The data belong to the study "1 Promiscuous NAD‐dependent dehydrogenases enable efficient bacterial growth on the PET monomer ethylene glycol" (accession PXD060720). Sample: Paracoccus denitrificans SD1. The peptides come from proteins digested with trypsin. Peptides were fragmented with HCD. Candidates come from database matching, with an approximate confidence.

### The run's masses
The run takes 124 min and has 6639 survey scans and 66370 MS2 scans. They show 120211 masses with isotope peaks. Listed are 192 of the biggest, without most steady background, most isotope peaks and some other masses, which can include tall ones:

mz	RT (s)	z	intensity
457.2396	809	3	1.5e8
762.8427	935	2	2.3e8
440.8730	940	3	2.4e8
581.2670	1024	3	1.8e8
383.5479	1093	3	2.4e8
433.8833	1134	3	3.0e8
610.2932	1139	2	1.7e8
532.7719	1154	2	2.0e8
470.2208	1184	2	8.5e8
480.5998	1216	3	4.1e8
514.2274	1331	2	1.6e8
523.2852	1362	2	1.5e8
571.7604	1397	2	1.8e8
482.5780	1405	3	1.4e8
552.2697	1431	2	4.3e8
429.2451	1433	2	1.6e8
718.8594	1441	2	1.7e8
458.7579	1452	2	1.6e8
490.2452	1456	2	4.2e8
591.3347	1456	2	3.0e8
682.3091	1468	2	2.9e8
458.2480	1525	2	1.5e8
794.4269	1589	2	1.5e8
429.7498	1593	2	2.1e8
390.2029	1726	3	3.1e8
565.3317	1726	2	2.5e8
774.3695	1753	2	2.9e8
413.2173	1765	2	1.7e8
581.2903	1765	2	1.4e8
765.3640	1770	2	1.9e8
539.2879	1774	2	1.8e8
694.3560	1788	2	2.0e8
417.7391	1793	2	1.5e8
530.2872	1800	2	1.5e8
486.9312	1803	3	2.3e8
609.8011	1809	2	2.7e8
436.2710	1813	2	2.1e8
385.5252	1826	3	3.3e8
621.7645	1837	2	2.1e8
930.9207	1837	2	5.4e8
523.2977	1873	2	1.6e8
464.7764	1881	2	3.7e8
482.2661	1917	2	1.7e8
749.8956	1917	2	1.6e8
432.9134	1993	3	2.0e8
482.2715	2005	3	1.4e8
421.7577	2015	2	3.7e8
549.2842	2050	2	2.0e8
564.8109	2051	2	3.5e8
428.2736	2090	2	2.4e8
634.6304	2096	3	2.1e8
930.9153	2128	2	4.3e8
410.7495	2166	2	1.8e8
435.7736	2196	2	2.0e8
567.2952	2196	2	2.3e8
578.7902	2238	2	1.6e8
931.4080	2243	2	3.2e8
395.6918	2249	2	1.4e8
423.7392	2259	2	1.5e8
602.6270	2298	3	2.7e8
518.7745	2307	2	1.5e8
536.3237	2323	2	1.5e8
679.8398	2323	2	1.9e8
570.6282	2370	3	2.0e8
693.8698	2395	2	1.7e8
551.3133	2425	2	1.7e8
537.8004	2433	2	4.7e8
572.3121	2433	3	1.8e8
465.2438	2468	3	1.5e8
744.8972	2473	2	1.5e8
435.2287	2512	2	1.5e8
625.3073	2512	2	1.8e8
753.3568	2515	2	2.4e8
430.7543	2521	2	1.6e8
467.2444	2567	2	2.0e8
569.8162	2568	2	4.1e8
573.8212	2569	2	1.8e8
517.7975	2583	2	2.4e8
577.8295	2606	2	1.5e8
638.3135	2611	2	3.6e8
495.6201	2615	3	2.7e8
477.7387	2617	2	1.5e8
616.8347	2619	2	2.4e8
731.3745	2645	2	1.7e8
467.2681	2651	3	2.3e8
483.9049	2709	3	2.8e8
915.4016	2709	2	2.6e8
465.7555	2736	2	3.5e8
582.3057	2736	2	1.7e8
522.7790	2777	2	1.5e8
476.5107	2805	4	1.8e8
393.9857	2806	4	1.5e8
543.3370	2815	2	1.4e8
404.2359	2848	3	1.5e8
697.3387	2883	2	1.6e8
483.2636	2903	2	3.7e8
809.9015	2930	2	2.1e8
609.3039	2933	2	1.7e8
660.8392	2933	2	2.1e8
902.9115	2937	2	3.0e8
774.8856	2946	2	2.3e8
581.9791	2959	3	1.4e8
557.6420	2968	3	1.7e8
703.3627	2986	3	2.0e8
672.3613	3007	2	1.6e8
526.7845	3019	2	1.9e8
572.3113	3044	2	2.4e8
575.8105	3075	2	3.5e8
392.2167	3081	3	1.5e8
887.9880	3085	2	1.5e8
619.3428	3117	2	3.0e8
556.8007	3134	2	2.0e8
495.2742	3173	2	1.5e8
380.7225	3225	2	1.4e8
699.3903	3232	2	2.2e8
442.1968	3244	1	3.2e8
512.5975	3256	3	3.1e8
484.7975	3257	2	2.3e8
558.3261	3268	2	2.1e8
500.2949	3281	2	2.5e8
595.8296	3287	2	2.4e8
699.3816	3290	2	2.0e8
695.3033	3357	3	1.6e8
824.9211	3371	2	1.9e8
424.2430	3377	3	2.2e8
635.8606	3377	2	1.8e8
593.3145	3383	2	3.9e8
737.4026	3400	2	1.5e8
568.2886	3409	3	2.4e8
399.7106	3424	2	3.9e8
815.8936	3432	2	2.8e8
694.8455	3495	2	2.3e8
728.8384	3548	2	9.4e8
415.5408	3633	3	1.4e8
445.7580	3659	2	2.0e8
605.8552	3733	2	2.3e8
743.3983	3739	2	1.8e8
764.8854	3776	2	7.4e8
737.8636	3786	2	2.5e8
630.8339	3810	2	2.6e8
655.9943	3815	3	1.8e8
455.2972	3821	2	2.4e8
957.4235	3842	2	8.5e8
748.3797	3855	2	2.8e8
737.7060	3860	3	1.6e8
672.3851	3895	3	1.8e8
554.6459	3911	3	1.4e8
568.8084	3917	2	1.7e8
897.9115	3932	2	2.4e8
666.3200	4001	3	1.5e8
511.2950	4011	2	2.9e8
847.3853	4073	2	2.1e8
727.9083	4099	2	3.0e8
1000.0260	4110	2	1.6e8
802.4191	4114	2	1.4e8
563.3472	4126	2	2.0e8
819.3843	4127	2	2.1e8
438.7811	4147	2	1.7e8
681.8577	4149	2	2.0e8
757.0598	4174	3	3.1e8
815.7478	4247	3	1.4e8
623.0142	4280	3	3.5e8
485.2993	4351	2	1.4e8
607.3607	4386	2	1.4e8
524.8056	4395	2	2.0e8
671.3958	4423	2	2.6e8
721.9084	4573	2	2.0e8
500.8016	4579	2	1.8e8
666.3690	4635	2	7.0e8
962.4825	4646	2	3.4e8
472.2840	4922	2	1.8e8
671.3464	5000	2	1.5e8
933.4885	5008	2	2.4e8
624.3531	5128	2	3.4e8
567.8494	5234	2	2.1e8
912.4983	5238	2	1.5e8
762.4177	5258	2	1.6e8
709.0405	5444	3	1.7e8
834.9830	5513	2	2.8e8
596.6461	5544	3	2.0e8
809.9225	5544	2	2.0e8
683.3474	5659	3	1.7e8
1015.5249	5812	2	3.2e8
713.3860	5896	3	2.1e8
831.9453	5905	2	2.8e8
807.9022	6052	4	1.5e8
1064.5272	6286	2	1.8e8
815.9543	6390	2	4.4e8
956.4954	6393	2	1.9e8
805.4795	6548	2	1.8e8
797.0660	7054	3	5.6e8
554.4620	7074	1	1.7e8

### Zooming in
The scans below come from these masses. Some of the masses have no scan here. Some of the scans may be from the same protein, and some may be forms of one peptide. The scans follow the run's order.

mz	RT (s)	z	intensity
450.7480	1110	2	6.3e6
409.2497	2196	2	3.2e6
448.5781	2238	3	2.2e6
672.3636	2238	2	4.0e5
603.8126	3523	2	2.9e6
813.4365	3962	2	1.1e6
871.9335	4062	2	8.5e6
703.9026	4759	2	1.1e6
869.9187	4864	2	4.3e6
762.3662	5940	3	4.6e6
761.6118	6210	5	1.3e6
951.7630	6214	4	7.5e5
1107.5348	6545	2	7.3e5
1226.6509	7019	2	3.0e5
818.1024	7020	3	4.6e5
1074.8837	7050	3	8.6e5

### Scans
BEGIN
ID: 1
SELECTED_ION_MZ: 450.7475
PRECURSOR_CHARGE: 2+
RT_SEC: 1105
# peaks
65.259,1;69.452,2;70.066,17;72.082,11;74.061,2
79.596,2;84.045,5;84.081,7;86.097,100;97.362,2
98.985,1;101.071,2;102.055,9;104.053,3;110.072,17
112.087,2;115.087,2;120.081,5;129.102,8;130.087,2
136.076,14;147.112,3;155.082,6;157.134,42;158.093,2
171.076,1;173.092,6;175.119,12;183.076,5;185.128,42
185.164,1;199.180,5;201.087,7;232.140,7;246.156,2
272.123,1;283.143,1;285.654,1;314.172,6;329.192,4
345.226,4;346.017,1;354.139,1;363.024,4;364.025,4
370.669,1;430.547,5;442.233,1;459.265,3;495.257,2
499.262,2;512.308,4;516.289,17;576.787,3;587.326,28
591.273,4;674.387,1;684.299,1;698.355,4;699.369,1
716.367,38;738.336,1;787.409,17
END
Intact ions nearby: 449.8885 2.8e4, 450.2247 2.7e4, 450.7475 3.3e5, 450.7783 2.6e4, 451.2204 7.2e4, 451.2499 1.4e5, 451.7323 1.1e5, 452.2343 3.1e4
Fragment annotation: y(1) 175.12, y(2) 232.14, y(3) 345.23, y(4) 459.27, y(5) 516.29, y(6) 587.33, y(7) 716.37, y(8) 787.41, b(2) 185.13, b(3) 314.17, b(5) 442.23, y(1)-NH3 158.09, y(5)-NH3 499.26, y(6)-NH3^2+ 285.65, y(7)-H2O 698.36, a(2) 157.13, int(AE-CO) 173.09, int(AE-H2O) 183.08, int(AE) 201.09, int(AEA) 272.12, immonium E-H2O 84.05, immonium L/I 86.10, immonium E 102.06, immonium R-NH3 112.09
ID: LAEAGNLGR (high)
Protein: Acyl-CoA dehydrogenase (Pden_2840, A1B5Y0)

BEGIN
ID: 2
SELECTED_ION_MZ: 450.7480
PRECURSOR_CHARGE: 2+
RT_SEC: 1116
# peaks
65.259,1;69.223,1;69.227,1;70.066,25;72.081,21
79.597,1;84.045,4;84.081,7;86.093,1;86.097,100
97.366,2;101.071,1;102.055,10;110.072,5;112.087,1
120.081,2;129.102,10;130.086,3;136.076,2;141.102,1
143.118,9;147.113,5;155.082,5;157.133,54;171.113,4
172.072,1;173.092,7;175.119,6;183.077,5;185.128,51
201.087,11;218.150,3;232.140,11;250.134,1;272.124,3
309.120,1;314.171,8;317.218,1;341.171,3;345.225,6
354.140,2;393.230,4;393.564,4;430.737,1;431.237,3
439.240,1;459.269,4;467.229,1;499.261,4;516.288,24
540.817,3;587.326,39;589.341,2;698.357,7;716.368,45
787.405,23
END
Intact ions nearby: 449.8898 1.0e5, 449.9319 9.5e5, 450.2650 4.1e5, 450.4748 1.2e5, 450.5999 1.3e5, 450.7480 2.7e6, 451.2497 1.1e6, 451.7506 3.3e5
Same precursor as scan 1 and at about the same time. Recurring here: that scan's y(1), y(2), y(3), y(4), y(5), y(6), y(7) and y(8).
Fragment annotation: y(1) 175.12, y(2) 232.14, y(3) 345.23, y(4) 459.27, y(5) 516.29, y(6) 587.33, y(7) 716.37, y(8) 787.41, b(2) 185.13, b(3) 314.17, y(5)-NH3 499.26, y(5)-NH3^2+ 250.13, y(7)-H2O 698.36, a(2) 157.13, int(LG-CO) 143.12, int(LG) 171.11, int(GN) 172.07, int(AE-CO) 173.09, int(AE-H2O) 183.08, int(AE) 201.09, int(AEA) 272.12, immonium E-H2O 84.05, immonium L/I 86.10, immonium E 102.06, immonium R-NH3 112.09
ID: LAEAGNLGR (high)
Protein: Acyl-CoA dehydrogenase (Pden_2840, A1B5Y0)

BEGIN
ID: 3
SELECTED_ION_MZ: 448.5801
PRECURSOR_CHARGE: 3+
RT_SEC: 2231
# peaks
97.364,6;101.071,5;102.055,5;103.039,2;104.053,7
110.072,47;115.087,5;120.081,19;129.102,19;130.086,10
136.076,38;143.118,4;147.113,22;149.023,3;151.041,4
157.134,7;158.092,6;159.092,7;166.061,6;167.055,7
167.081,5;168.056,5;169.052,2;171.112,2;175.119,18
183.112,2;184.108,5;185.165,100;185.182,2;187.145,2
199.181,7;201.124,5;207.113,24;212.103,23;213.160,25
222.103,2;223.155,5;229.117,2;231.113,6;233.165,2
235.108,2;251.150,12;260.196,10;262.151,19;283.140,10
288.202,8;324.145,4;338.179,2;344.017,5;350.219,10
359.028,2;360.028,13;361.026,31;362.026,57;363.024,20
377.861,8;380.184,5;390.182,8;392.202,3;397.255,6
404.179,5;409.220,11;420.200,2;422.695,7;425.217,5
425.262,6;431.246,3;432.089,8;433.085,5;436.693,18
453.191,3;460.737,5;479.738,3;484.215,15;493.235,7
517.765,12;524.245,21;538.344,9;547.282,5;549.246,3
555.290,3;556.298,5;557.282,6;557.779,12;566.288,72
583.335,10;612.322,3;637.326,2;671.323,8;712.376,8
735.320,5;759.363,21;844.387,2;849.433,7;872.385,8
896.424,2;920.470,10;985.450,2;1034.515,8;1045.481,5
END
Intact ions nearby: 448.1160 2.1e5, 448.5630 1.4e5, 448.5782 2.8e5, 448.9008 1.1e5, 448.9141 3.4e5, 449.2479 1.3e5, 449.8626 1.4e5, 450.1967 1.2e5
Fragment annotation: y(1) 147.11, y(2) 260.20, y(3) 397.26, y(4) 583.34, y(5) 712.38, y(6) 849.43, y(6)^2+ 425.22, y(7) 920.47, y(7)^2+ 460.74, y(8) 1034.52, y(8)^2+ 517.77, y(9)^2+ 566.29, y(9)^3+ 377.86, b(2) 213.16, y(1)-H2O 129.10, y(1)-NH3 130.09, y(9)-H2O^2+ 557.28, y(9)-NH3^2+ 557.78, a(2) 185.17, int(PNA) 283.14, int(PNAH) 420.20, int(PNAHEW) 735.32, immonium E 102.06, immonium H 110.07, immonium W 159.09
ID: VIPNAHEWHLK (high)
Protein: Acyl-CoA dehydrogenase (Pden_2840, A1B5Y0)

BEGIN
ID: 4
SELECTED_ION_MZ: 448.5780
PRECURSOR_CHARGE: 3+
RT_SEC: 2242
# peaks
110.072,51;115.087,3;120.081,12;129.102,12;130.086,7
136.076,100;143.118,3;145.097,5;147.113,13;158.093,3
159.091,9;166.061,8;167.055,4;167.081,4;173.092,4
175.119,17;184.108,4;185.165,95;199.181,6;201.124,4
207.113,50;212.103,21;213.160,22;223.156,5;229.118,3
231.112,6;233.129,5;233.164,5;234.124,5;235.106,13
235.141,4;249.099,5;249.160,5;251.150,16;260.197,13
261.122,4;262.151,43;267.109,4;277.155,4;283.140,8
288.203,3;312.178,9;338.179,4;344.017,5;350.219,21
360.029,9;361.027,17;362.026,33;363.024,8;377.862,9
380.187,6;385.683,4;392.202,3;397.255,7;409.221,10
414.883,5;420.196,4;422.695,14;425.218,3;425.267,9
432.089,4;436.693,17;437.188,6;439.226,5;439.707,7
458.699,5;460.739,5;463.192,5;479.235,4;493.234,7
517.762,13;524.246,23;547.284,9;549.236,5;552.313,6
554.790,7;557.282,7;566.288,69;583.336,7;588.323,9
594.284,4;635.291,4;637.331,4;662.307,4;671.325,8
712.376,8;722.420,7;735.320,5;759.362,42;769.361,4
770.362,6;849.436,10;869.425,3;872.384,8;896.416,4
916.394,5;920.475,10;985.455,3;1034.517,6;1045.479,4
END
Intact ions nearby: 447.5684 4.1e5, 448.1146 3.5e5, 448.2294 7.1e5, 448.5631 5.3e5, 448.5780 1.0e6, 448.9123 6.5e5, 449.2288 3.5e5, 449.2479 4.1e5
Same precursor as scan 3 and at about the same time. Recurring here: scan 3's y(6), y(6)^2+, y(7), y(7)^2+, y(8), y(8)^2+, y(9)^2+ and y(9)^3+.
Fragment annotation: y(1) 147.11, y(2) 260.20, y(3) 397.26, y(4) 583.34, y(5) 712.38, y(6) 849.44, y(6)^2+ 425.22, y(7) 920.48, y(7)^2+ 460.74, y(8) 1034.52, y(8)^2+ 517.76, y(9)^2+ 566.29, y(9)^3+ 377.86, b(2) 213.16, y(1)-H2O 129.10, y(1)-NH3 130.09, y(9)-H2O^2+ 557.28, a(2) 185.17, int(PNA) 283.14, int(PNAH) 420.20, int(PNAHEW) 735.32, immonium H 110.07, immonium W 159.09
ID: VIPNAHEWHLK (high)
Protein: Acyl-CoA dehydrogenase (Pden_2840, A1B5Y0)

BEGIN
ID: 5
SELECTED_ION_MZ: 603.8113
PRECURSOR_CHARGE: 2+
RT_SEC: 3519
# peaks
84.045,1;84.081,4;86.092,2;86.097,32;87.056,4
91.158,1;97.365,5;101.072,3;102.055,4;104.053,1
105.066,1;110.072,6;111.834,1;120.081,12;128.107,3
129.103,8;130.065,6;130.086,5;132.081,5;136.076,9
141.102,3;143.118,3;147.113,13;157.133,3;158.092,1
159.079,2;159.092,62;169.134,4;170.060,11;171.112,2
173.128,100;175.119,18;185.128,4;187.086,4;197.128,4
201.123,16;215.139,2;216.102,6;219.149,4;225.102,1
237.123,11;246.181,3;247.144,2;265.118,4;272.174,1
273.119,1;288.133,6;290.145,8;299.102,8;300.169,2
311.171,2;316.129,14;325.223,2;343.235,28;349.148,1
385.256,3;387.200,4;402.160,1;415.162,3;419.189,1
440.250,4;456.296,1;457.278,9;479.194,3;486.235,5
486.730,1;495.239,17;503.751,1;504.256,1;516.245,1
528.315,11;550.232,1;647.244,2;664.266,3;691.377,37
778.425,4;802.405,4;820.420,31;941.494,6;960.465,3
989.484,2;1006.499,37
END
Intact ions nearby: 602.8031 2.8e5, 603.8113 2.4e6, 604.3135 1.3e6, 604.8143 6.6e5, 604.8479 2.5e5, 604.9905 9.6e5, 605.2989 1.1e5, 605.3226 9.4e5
Fragment annotation: y(1) 147.11, y(2) 246.18, y(3) 343.24, y(4) 457.28, y(5) 528.32, y(6) 691.38, y(7) 820.42, y(8) 1006.50, y(8)^2+ 503.75, b(2) 201.12, b(3) 387.20, b(4) 516.25, y(1)-H2O 129.10, y(1)-NH3 130.09, y(3)-H2O 325.22, y(4)-NH3 440.25, y(7)-H2O 802.41, y(8)-NH3^2+ 495.24, a(2) 173.13, int(PV-CO) 169.13, int(PV) 197.13, int(IW-CO) 272.17, int(WE-CO) 288.13, int(IW) 300.17, int(NPV) 311.17, int(WE) 316.13, int(YAN) 349.15, int(WEY) 479.19, int(WEYA) 550.23, immonium E-H2O 84.05, immonium K-NH3 84.08, immonium L/I 86.10, immonium N 87.06, immonium E 102.06, immonium Y 136.08, immonium W 159.09, y(8)^2+ M+1 504.26
ID: SIWEYANPVK (high)
Protein: Heme exporter protein C (ccmC, P52220)

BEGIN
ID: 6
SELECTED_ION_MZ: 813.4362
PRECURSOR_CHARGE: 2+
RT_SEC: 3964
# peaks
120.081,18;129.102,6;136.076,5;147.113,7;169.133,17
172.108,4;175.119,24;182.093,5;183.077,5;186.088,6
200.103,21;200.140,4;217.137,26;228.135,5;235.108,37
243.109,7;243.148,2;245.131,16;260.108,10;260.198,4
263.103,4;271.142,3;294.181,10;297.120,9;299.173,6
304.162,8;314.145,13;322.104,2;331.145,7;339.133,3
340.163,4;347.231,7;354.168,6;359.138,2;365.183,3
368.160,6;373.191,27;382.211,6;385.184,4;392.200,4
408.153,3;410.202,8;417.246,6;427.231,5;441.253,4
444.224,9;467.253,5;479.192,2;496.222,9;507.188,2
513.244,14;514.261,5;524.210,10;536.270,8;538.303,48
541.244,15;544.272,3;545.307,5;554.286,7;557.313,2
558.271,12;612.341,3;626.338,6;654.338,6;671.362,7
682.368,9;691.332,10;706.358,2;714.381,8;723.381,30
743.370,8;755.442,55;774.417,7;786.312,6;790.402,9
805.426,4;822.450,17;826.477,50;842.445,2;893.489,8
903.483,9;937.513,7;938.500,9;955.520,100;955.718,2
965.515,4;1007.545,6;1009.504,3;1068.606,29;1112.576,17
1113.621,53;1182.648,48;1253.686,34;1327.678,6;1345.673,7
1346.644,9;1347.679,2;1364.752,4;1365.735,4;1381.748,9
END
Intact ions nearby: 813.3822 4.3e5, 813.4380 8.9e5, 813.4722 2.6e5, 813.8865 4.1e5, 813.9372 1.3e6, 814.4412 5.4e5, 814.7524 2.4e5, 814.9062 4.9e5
Fragment annotation: y(1) 175.12, y(2) 304.16, y(3) 417.25, y(4) 545.31, y(6) 755.44, y(7) 826.48, y(8) 955.52, y(9) 1068.61, y(10) 1182.65, y(11) 1253.69, y(12) 1381.75, b(2) 245.13, b(3) 373.19, b(4) 444.22, b(5) 558.27, y(8)-H2O 937.51, y(8)-NH3 938.50, y(12)-H2O^2+ 682.37, b(5)-NH3 541.24, a(2) 217.14, int(QA-CO) 172.11, int(AN) 186.09, int(QA) 200.10, int(NI-CO) 200.14, int(NI) 228.14, int(MQ) 260.11, int(ANI) 299.17, int(QAN) 314.15, int(MQA) 331.15, int(QANI) 427.23
ID: LMQANIEAPLQIER (high)
Protein: Transcriptional regulator, AraC family with amidase-like domain (Pden_4893, A1BBQ9)

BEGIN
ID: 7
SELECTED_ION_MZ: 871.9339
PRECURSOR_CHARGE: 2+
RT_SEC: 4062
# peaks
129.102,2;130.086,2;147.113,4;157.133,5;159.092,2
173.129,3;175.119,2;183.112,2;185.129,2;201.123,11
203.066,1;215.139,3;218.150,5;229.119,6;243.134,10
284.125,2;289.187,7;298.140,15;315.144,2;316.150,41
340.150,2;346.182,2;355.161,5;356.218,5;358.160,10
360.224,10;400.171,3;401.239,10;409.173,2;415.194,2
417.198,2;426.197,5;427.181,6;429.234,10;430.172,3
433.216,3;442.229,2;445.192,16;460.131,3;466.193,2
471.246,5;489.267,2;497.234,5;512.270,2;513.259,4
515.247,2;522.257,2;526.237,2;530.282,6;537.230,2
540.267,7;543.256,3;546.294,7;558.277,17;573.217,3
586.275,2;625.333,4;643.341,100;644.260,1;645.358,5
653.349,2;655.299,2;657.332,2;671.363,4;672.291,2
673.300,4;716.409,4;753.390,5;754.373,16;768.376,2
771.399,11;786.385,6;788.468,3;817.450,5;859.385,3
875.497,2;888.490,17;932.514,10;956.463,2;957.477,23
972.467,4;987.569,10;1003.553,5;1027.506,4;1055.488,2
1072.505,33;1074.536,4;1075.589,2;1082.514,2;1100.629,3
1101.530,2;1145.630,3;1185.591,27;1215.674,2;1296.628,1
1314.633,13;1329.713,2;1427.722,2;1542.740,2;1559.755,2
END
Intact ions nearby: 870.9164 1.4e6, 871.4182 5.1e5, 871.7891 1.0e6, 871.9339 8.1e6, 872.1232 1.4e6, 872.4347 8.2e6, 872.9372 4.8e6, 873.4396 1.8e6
Fragment annotation: y(1) 147.11, y(2) 218.15, y(3) 289.19, y(4) 360.22, y(5) 489.27, y(7) 643.34, y(8) 771.40, y(9) 957.48, y(10) 1072.51, y(11) 1185.59, y(12) 1314.63, y(13) 1427.72, y(14) 1542.74, b(2) 201.12, b(3) 316.15, b(4) 429.23, b(5) 558.28, b(6) 671.36, b(7) 786.39, b(8) 972.47, y(1)-H2O 129.10, y(1)-NH3 130.09, y(7)-H2O 625.33, y(8)-H2O 753.39, y(8)-NH3 754.37, y(10)-NH3 1055.49, y(12)-H2O 1296.63, b(2)-H2O 183.11, b(3)-H2O 298.14, b(5)-H2O 540.27, b(6)-H2O 653.35, b(7)-H2O 768.38, b(9)-H2O 1082.51, a(2) 173.13, a(4) 401.24, a(5) 530.28, int(SD) 203.07, int(LE-CO) 215.14, int(DL) 229.12, int(LE) 243.13, int(PGE) 284.13, int(WQ) 315.14, int(DLE-H2O) 340.15, int(PGEA) 355.16, int(LEL) 356.22, int(DLE) 358.16, int(LDW) 415.19, int(PGEAA) 426.20, int(DWQ) 430.17, int(SDLE) 445.19, int(DLEL) 471.25, int(PGEAAA) 497.23, int(LDWQ) 543.26, immonium W 159.09
ID: LSDLELDWQPGEAAAK (high)
Protein: Acyl-CoA dehydrogenase (Pden_2840, A1B5Y0)

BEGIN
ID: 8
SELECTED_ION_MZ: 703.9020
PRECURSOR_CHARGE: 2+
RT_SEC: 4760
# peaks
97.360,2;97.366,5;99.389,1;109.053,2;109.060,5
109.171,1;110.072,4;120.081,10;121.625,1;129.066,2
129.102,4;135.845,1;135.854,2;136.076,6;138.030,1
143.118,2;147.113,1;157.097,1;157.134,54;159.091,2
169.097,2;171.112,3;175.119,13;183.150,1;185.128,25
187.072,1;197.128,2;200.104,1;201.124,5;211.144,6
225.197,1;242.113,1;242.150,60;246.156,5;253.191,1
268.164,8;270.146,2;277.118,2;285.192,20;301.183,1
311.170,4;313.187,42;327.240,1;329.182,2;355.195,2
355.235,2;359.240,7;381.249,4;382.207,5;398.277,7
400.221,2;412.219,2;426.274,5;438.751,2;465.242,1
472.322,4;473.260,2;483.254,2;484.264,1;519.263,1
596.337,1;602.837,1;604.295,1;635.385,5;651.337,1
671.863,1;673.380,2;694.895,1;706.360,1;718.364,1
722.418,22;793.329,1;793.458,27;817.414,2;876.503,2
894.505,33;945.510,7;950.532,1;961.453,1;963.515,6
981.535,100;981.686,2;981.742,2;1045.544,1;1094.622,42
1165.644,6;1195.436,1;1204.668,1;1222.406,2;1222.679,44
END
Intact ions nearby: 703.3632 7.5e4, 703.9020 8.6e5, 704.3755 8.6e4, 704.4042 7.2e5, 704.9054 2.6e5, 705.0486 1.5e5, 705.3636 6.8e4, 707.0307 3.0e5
Fragment annotation: y(1) 175.12, y(2) 246.16, y(3) 359.24, y(4) 472.32, y(5) 635.39, y(6) 722.42, y(7) 793.46, y(8) 894.51, y(9) 981.54, y(10) 1094.62, y(12) 1222.68, b(2) 185.13, b(3) 242.15, b(4) 313.19, b(5) 426.27, y(8)-H2O^2+ 438.75, y(12)-H2O 1204.67, y(12)-H2O^2+ 602.84, b(7)-H2O 596.34, a(2) 157.13, a(4) 285.19, a(5) 398.28, precursor-H2O^2+ 694.90, int(GA) 129.07, int(IG-CO) 143.12, int(IG) 171.11, int(LS) 201.12, int(GALS) 329.18, int(IGAL) 355.24, immonium Y 136.08
ID: AIGALSTASYLLAR (high)
Protein: Transcriptional regulator, AraC family with amidase-like domain (Pden_4893, A1BBQ9)

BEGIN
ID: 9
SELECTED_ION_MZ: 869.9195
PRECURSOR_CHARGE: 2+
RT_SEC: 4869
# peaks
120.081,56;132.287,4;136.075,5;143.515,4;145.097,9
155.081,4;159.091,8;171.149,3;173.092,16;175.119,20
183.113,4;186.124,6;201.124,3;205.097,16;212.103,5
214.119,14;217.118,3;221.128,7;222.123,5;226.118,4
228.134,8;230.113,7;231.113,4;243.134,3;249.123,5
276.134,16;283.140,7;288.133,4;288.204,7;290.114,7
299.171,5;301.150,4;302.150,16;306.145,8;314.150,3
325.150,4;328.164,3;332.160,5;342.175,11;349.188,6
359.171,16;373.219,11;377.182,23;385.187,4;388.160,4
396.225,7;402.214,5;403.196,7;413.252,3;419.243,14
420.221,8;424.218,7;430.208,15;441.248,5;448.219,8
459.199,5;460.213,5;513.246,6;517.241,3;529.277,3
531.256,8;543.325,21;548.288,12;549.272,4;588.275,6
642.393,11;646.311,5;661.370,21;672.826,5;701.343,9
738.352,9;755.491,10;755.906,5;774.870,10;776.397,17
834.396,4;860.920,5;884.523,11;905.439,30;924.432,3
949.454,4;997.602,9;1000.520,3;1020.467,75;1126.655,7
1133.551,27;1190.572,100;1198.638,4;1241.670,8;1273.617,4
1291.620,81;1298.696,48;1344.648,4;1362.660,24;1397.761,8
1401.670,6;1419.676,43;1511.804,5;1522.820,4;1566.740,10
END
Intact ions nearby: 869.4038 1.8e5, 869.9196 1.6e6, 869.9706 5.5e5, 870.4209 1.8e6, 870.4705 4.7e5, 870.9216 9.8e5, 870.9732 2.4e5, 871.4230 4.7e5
Fragment annotation: y(1) 175.12, y(2) 288.20, y(3) 419.24, y(4) 548.29, y(5) 661.37, y(6) 776.40, y(7) 905.44, y(8) 1020.47, y(9) 1133.55, y(10) 1190.57, y(11) 1291.62, y(11)^2+ 646.31, y(12) 1362.66, y(13) 1419.68, y(14) 1566.74, b(2) 173.09, b(4) 377.18, b(5) 448.22, b(6) 549.27, b(9) 834.40, y(3)-NH3 402.21, y(11)-H2O 1273.62, y(12)-H2O 1344.65, y(12)-H2O^2+ 672.83, y(13)-H2O 1401.67, y(13)-H2O^2+ 701.34, y(14)-H2O^2+ 774.87, b(2)-H2O 155.08, b(3)-H2O 302.15, b(4)-H2O 359.17, b(5)-H2O 430.21, b(6)-H2O 531.26, b(7)-H2O 588.28, a(2) 145.10, a(4) 349.19, a(5) 420.22, precursor-H2O^2+ 860.92, int(FG) 205.10, int(GAT-H2O) 212.10, int(TF-CO) 221.13, int(GAT) 230.11, int(TF-H2O) 231.11, int(LE) 243.13, int(TF) 249.12, int(FGA) 276.13, int(TFG-H2O) 288.13, int(TFG) 306.15, immonium F 120.08
ID: ATFGATGLDEDLEMIR (high)
Protein: Acyl-CoA dehydrogenase (Pden_2840, A1B5Y0)

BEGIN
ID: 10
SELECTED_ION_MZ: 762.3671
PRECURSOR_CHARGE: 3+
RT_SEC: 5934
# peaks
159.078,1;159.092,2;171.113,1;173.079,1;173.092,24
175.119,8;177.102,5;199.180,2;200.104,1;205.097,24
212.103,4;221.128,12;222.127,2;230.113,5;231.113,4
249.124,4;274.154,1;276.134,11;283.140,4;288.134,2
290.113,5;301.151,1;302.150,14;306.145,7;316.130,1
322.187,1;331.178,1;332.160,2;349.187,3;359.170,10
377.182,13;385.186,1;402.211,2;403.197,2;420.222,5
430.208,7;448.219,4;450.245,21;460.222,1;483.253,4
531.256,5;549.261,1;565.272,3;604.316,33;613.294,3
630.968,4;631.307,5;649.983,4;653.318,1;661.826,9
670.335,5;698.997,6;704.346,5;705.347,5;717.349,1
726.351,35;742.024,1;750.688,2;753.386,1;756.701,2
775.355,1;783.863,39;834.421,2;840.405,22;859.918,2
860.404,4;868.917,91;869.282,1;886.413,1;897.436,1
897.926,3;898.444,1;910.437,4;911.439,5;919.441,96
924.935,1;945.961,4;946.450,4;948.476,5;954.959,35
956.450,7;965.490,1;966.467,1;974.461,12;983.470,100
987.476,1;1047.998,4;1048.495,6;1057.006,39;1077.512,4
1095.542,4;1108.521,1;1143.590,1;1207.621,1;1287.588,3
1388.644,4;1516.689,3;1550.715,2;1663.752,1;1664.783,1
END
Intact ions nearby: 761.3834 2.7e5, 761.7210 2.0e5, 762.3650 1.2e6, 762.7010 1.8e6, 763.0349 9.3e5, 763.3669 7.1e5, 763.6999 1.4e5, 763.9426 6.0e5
Compared with scan 9, this peptide measures about 546.26 Da heavier. Shared peaks include scan 9's b(2), b(4), b(5), b(6) and y(1). Moved by the same mass, divided by the ion's charge: that scan's y(3) to 965.49 (y(7) here), y(5) to 1207.62 (y(9) here), y(11)^2+ to 919.44 (y(15)^2+ here).
Fragment annotation: y(1) 175.12, y(2) 322.19, y(3) 450.25, y(4) 565.27, y(4)^2+ 283.14, y(7) 965.49, y(7)^2+ 483.25, y(9) 1207.62, y(9)^2+ 604.32, y(10)^2+ 661.83, y(11)^2+ 726.35, y(12)^2+ 783.86, y(13)^2+ 840.41, y(14)^2+ 868.92, y(15)^2+ 919.44, y(16)^2+ 954.96, y(17)^2+ 983.47, y(18)^2+ 1057.01, b(2) 173.09, b(4) 377.18, b(5) 448.22, b(6) 549.26, y(5)-NH3 704.35, y(7)-NH3 948.48, y(8)-NH3 1077.51, y(10)-NH3^2+ 653.32, y(11)-H2O^2+ 717.35, y(12)-NH3^2+ 775.36, y(14)-H2O^2+ 859.92, y(14)-NH3^2+ 860.40, y(15)-H2O^2+ 910.44, y(16)-H2O^2+ 945.96, y(16)-NH3^2+ 946.45, y(17)-H2O^2+ 974.46, y(18)-H2O^2+ 1048.00, y(18)-NH3^2+ 1048.50, b(3)-H2O 302.15, b(4)-H2O 359.17, b(5)-H2O 430.21, b(6)-H2O 531.26, a(4) 349.19, a(5) 420.22, int(TG) 159.08, int(GL) 171.11, int(FG-CO) 177.10, int(FG) 205.10, int(GAT-H2O) 212.10, int(TF-CO) 221.13, int(GAT) 230.11, int(TF-H2O) 231.11, int(TF) 249.12, int(QF) 276.13, int(TFG-H2O) 288.13, int(TFG) 306.15
ID: ATFGATGLDEDLEMIRDQFR (high)
Protein: Acyl-CoA dehydrogenase (Pden_2840, A1B5Y0)

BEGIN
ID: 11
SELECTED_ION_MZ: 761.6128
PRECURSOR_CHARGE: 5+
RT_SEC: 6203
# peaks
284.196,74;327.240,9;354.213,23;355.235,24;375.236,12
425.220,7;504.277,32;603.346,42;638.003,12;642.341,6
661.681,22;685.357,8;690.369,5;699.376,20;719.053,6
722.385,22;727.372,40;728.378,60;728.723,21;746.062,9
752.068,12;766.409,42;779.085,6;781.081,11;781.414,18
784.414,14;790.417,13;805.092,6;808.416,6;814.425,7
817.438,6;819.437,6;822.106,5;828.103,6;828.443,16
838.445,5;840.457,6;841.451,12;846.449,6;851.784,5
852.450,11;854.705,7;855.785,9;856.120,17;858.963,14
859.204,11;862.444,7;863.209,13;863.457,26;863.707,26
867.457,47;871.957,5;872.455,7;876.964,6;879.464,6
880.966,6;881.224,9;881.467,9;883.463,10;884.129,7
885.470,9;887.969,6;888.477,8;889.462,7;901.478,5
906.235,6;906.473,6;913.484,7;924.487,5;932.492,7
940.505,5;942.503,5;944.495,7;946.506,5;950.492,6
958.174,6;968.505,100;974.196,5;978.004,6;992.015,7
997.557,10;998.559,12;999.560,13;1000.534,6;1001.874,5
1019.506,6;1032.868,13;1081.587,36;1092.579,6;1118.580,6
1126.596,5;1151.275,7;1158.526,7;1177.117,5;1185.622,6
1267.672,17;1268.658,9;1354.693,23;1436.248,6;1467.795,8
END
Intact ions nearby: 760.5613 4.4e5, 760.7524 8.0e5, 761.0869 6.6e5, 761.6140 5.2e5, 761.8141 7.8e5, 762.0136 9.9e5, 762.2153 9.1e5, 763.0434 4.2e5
Fragment annotation: y(3) 375.24, y(4) 504.28, y(5) 603.35, y(6) 766.41, y(7) 867.46, y(8) 968.51, y(9) 1081.59, y(10) 1267.67, y(11) 1354.69, y(12) 1467.80, y(14)^2+ 838.45, y(17)^2+ 978.00, y(25)^2+ 1436.25, y(26)^3+ 1000.53, y(27)^3+ 1032.87, b(3) 284.20, b(4) 355.24, b(24)^3+ 817.44, b(25)^3+ 846.45, y(7)-H2O^2+ 425.22, y(8)-H2O 950.49, a(4) 327.24, int(KPQ) 354.21
ID: ALVAPAGKPQPALLEQHQHAAHALSWLTTYVESIR (high)
Protein: Acyl-CoA dehydrogenase (Pden_2840, A1B5Y0)

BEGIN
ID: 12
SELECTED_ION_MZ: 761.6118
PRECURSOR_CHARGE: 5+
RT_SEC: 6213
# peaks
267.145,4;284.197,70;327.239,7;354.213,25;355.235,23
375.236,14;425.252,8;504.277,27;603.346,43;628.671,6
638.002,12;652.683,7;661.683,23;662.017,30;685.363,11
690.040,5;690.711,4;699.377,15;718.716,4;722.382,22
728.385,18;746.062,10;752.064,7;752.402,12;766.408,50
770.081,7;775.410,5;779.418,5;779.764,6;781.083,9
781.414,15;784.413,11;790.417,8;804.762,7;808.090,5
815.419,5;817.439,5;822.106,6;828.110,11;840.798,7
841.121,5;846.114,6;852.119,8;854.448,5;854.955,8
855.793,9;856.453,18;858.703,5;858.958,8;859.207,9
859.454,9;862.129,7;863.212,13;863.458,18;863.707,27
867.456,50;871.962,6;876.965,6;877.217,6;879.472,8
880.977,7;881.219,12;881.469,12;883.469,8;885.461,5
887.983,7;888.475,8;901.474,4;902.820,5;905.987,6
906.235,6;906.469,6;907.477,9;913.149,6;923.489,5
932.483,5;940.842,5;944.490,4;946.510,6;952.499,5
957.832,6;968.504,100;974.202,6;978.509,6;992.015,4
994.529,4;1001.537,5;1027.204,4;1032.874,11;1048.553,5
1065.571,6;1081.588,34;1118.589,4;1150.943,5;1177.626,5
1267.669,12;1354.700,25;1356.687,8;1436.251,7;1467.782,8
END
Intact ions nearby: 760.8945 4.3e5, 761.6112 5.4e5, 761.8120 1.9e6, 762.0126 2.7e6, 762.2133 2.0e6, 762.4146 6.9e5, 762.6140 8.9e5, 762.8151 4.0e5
The same precursor as scan 11 and at about the same time. Shared peaks include that scan's y(7), y(8), y(9), y(10), y(11), y(12), y(25)^2+ and y(27)^3+.
Fragment annotation: y(3) 375.24, y(4) 504.28, y(5) 603.35, y(6) 766.41, y(7) 867.46, y(8) 968.50, y(9) 1081.59, y(10) 1267.67, y(11) 1354.70, y(12) 1467.78, y(25)^2+ 1436.25, y(25)^3+ 957.83, y(27)^3+ 1032.87, b(3) 284.20, b(4) 355.24, b(23)^3+ 779.76, a(4) 327.24, int(KPQ) 354.21
ID: ALVAPAGKPQPALLEQHQHAAHALSWLTTYVESIR (fairly high)
Protein: Acyl-CoA dehydrogenase (Pden_2840, A1B5Y0)

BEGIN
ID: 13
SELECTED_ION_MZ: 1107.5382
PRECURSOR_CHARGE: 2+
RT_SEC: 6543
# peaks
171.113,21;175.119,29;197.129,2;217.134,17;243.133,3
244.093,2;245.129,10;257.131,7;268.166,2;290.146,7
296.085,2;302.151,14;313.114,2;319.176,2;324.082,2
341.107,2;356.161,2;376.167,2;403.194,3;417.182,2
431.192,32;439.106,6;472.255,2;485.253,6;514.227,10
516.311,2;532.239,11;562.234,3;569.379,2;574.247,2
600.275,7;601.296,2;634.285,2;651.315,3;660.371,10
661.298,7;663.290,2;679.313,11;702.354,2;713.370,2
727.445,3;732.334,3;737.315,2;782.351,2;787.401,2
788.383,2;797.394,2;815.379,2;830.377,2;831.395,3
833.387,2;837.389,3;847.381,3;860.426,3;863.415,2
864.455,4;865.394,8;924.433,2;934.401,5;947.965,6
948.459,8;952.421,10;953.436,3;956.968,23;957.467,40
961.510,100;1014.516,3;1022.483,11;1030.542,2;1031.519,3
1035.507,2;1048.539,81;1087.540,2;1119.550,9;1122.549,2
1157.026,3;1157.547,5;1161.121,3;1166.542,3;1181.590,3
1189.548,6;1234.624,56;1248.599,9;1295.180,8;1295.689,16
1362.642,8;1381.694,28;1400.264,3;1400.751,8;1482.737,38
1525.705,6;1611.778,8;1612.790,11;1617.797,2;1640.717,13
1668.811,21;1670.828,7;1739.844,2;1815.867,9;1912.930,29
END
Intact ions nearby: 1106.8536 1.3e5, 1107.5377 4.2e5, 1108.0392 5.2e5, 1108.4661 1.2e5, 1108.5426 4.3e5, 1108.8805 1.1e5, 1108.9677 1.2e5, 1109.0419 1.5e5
Fragment annotation: y(1) 175.12, y(2) 290.15, y(4) 516.31, y(6) 660.37, y(8) 864.46, y(9) 961.51, y(10) 1048.54, y(11) 1234.62, y(12) 1381.69, y(13) 1482.74, y(14) 1611.78, y(15) 1668.81, y(16) 1815.87, y(17) 1912.93, y(17)^2+ 956.97, y(18)^2+ 1022.48, b(2) 171.11, b(3) 302.15, b(7) 732.33, b(8) 833.39, b(10) 1166.54, y(10)-H2O 1030.54, y(10)-NH3 1031.52, y(14)-H2O^2+ 797.39, y(17)-H2O^2+ 947.97, y(17)-NH3^2+ 948.46, b(8)-H2O 815.38, int(PF-CO) 217.13, int(PF) 245.13, int(MPF) 376.17, int(PFGE) 431.19, int(PFGET) 532.24, int(PFGETF) 679.31, y(17)^2+ M+1 957.47, y(14) M+1 1612.79
ID: AVMPFGETFWSPGFGSLIDR (high)
Protein: 3-demethylubiquinone-9 3-methyltransferase (Pden_4515, A1BAN5)

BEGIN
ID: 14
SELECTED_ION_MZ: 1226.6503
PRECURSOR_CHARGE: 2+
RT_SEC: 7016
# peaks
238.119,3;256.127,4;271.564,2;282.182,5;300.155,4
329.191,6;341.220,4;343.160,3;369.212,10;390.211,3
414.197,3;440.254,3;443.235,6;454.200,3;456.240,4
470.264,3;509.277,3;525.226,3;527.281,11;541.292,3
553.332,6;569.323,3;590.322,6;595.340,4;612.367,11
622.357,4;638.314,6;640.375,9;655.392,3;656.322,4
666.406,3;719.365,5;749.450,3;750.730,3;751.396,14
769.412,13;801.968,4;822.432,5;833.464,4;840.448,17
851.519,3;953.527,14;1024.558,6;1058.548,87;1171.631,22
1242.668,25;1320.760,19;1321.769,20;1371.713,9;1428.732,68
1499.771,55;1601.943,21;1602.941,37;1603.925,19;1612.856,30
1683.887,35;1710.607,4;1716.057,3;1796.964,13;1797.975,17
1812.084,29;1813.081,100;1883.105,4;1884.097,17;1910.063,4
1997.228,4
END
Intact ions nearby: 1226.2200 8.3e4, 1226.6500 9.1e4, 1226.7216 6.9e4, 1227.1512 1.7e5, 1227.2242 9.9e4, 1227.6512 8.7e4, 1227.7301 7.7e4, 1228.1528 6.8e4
Fragment annotation: y(3) 390.21, y(5) 590.32, y(6) 719.37, y(9) 1058.55, y(10) 1171.63, y(11) 1242.67, y(12) 1371.71, y(13) 1428.73, y(14) 1499.77, y(15) 1612.86, y(16) 1683.89, y(17) 1796.96, y(18) 1910.06, b(7) 656.32, b(8) 769.41, b(9) 840.45, b(10) 953.53, b(11) 1024.56, b(5)-H2O 454.20, b(6)-H2O 525.23, b(7)-H2O 638.31, b(8)-H2O 751.40, b(9)-H2O 822.43, int(PSA-H2O) 238.12, int(PSA) 256.13, int(ALP) 282.18, int(PSAL) 369.21, int(PSALLA) 553.33, y(17) M+1 1797.98
ID: ADTPSALLALAGEALPELESLQSR (high)
Protein: Acyl-CoA dehydrogenase (Pden_2840, A1B5Y0)

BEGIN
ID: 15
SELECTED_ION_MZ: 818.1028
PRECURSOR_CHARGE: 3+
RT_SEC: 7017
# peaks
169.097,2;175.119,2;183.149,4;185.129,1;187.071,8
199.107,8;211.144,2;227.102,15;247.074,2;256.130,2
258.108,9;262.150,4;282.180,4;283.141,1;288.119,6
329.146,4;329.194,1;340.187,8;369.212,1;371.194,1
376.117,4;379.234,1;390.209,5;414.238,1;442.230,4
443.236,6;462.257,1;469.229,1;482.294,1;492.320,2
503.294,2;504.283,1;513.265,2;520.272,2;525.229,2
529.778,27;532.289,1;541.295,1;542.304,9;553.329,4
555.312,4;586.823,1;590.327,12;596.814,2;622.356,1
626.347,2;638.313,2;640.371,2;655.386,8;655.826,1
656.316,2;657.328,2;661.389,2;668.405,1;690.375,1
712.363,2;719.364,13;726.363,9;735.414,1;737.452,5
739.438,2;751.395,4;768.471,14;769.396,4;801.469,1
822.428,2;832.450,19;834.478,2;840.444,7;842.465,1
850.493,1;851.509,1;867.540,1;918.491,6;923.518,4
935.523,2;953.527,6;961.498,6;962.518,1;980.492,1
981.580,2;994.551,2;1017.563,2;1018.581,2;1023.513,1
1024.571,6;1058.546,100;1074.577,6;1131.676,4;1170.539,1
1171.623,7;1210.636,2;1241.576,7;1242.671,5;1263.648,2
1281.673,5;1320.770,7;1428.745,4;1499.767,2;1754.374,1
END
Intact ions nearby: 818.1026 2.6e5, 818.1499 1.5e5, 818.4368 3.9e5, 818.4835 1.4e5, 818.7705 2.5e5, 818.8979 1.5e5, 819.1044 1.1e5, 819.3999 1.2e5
The same neutral mass as scan 14, at another charge and at about the same time. The peaks in common include that scan's y(3), y(5), y(6), y(9), y(10), y(11), y(13) and y(14).
Fragment annotation: y(1) 175.12, y(2) 262.15, y(3) 390.21, y(4) 503.29, y(5) 590.33, y(6) 719.36, y(7) 832.45, y(8) 961.50, y(9) 1058.55, y(9)^2+ 529.78, y(10) 1171.62, y(11) 1242.67, y(13) 1428.75, y(14) 1499.77, b(2) 187.07, b(3) 288.12, b(7) 656.32, b(8) 769.40, b(9) 840.44, b(10) 953.53, b(11) 1024.57, b(13) 1210.64, b(14) 1281.67, y(21)-NH3^2+ 1074.58, b(6)-H2O 525.23, b(7)-H2O 638.31, b(8)-H2O 751.40, b(9)-H2O 822.43, b(10)-H2O 935.52, b(14)-H2O 1263.65, int(LP-CO) 183.15, int(AL) 185.13, int(TP) 199.11, int(LP) 211.14, int(PE) 227.10, int(PSA) 256.13, int(AGE) 258.11, int(ALP) 282.18, int(AGEA) 329.15, int(LPE) 340.19, int(PSAL) 369.21, int(LAGE) 371.19, int(PELE) 469.23, int(PSALL) 482.29
ID: ADTPSALLALAGEALPELESLQSR (high)
Protein: Acyl-CoA dehydrogenase (Pden_2840, A1B5Y0)

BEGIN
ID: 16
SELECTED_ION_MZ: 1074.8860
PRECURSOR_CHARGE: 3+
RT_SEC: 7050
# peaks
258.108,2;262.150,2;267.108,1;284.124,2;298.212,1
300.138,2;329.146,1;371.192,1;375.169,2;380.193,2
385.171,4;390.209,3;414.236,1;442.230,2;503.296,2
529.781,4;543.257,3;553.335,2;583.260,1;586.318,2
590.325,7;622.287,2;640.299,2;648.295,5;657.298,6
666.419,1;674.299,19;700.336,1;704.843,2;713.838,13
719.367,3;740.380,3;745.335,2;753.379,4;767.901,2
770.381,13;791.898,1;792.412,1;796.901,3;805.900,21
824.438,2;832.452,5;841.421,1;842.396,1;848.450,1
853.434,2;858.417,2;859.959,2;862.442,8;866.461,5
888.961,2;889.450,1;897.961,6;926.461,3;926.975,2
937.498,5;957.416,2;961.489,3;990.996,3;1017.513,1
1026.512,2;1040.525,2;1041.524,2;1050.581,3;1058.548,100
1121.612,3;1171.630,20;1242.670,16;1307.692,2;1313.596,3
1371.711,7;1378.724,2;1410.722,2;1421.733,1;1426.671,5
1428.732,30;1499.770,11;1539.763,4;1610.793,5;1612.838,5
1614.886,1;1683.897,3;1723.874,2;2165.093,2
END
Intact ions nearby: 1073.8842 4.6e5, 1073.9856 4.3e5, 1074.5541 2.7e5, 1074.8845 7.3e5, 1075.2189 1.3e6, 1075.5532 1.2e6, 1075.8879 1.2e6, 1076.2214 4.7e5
Relative to scan 15, this peptide measures about 770.35 Da heavier. The peaks in common include that scan's y(7), y(8), y(9), y(9)^2+, y(10), y(11), y(13) and y(14). Shifted by that mass: scan 15's b(2) to 957.42 (b(9) here), b(7) to 1426.67 (b(14) here), b(8) to 1539.76 (b(15) here), b(9) to 1610.79 (b(16) here), b(10) to 1723.87 (b(17) here).
Fragment annotation: y(2) 262.15, y(3) 390.21, y(4) 503.30, y(5) 590.33, y(6) 719.37, y(7) 832.45, y(8) 961.49, y(9) 1058.55, y(9)^2+ 529.78, y(10) 1171.63, y(10)^2+ 586.32, y(11) 1242.67, y(12) 1371.71, y(13) 1428.73, y(14) 1499.77, y(16) 1683.90, b(3) 375.17, b(5) 543.26, b(6) 674.30, b(8) 842.40, b(9) 957.42, b(13) 1313.60, b(13)^2+ 657.30, b(14) 1426.67, b(14)^2+ 713.84, b(15) 1539.76, b(15)^2+ 770.38, b(16) 1610.79, b(16)^2+ 805.90, b(17) 1723.87, b(17)^2+ 862.44, b(18)^2+ 897.96, b(19)^2+ 926.46, b(20)^2+ 991.00, b(21)^2+ 1026.51, b(22) 2165.09, y(9)-NH3 1041.52, y(13)-H2O 1410.72, b(13)-H2O^2+ 648.30, b(16)-H2O^2+ 796.90, b(17)-H2O^2+ 853.43, b(18)-H2O^2+ 888.96, b(18)-NH3^2+ 889.45, b(21)-H2O^2+ 1017.51, int(AGE) 258.11, int(PAD) 284.12, int(ALL) 298.21, int(MPA) 300.14, int(AGEA) 329.15, int(LAGE) 371.19, int(PADT) 385.17, int(PSALLA) 553.34
ID: KDMPAMPADTPSALLALAGEALPELESLQSR (high)
Protein: Acyl-CoA dehydrogenase (Pden_2840, A1B5Y0)

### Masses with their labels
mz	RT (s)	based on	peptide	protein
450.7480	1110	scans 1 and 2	LAEAGNLGR	Acyl-CoA dehydrogenase (A1B5Y0)
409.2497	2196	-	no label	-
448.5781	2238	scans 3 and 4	VIPNAHEWHLK	Acyl-CoA dehydrogenase (A1B5Y0)
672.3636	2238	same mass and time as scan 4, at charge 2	VIPNAHEWHLK	Acyl-CoA dehydrogenase (A1B5Y0)
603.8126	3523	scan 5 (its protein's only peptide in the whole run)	SIWEYANPVK	ccmC (rests on one peptide)
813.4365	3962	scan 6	LMQANIEAPLQIER	Transcriptional regulator, AraC family with amidase-like domain (A1BBQ9)
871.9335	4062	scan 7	LSDLELDWQPGEAAAK	Acyl-CoA dehydrogenase (A1B5Y0)
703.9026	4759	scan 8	AIGALSTASYLLAR	Transcriptional regulator, AraC family with amidase-like domain (A1BBQ9)
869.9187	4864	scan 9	ATFGATGLDEDLEMIR	Acyl-CoA dehydrogenase (A1B5Y0)
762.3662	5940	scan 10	ATFGATGLDEDLEMIRDQFR	Acyl-CoA dehydrogenase (A1B5Y0)
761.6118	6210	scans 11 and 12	ALVAPAGKPQPALLEQHQHAAHALSWLTTYVESIR	Acyl-CoA dehydrogenase (A1B5Y0)
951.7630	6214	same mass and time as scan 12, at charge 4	ALVAPAGKPQPALLEQHQHAAHALSWLTTYVESIR	Acyl-CoA dehydrogenase (A1B5Y0)
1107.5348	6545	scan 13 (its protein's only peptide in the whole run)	AVMPFGETFWSPGFGSLIDR	3-demethylubiquinone-9 3-methyltransferase (A1BAN5) (rests on one peptide)
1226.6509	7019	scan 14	ADTPSALLALAGEALPELESLQSR	Acyl-CoA dehydrogenase (A1B5Y0)
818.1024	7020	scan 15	ADTPSALLALAGEALPELESLQSR	Acyl-CoA dehydrogenase (A1B5Y0)
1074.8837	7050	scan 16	KDMPAMPADTPSALLALAGEALPELESLQSR	Acyl-CoA dehydrogenase (A1B5Y0)

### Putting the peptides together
- Scans 1, 2, 3, 4, 7, 9, 10, 11, 12, 14, 15 and 16: 8 peptides of Acyl-CoA dehydrogenase (Pden_2840, A1B5Y0). These scans cover residues 2-32, 39-73, 82-90, 121-136, 160-179 and 186-196 of its 551 residues.
- Scans 6 and 8: 2 peptides of Transcriptional regulator, AraC family with amidase-like domain (Pden_4893, A1BBQ9). These scans cover residues 117-130 and 235-248 of its 340 residues.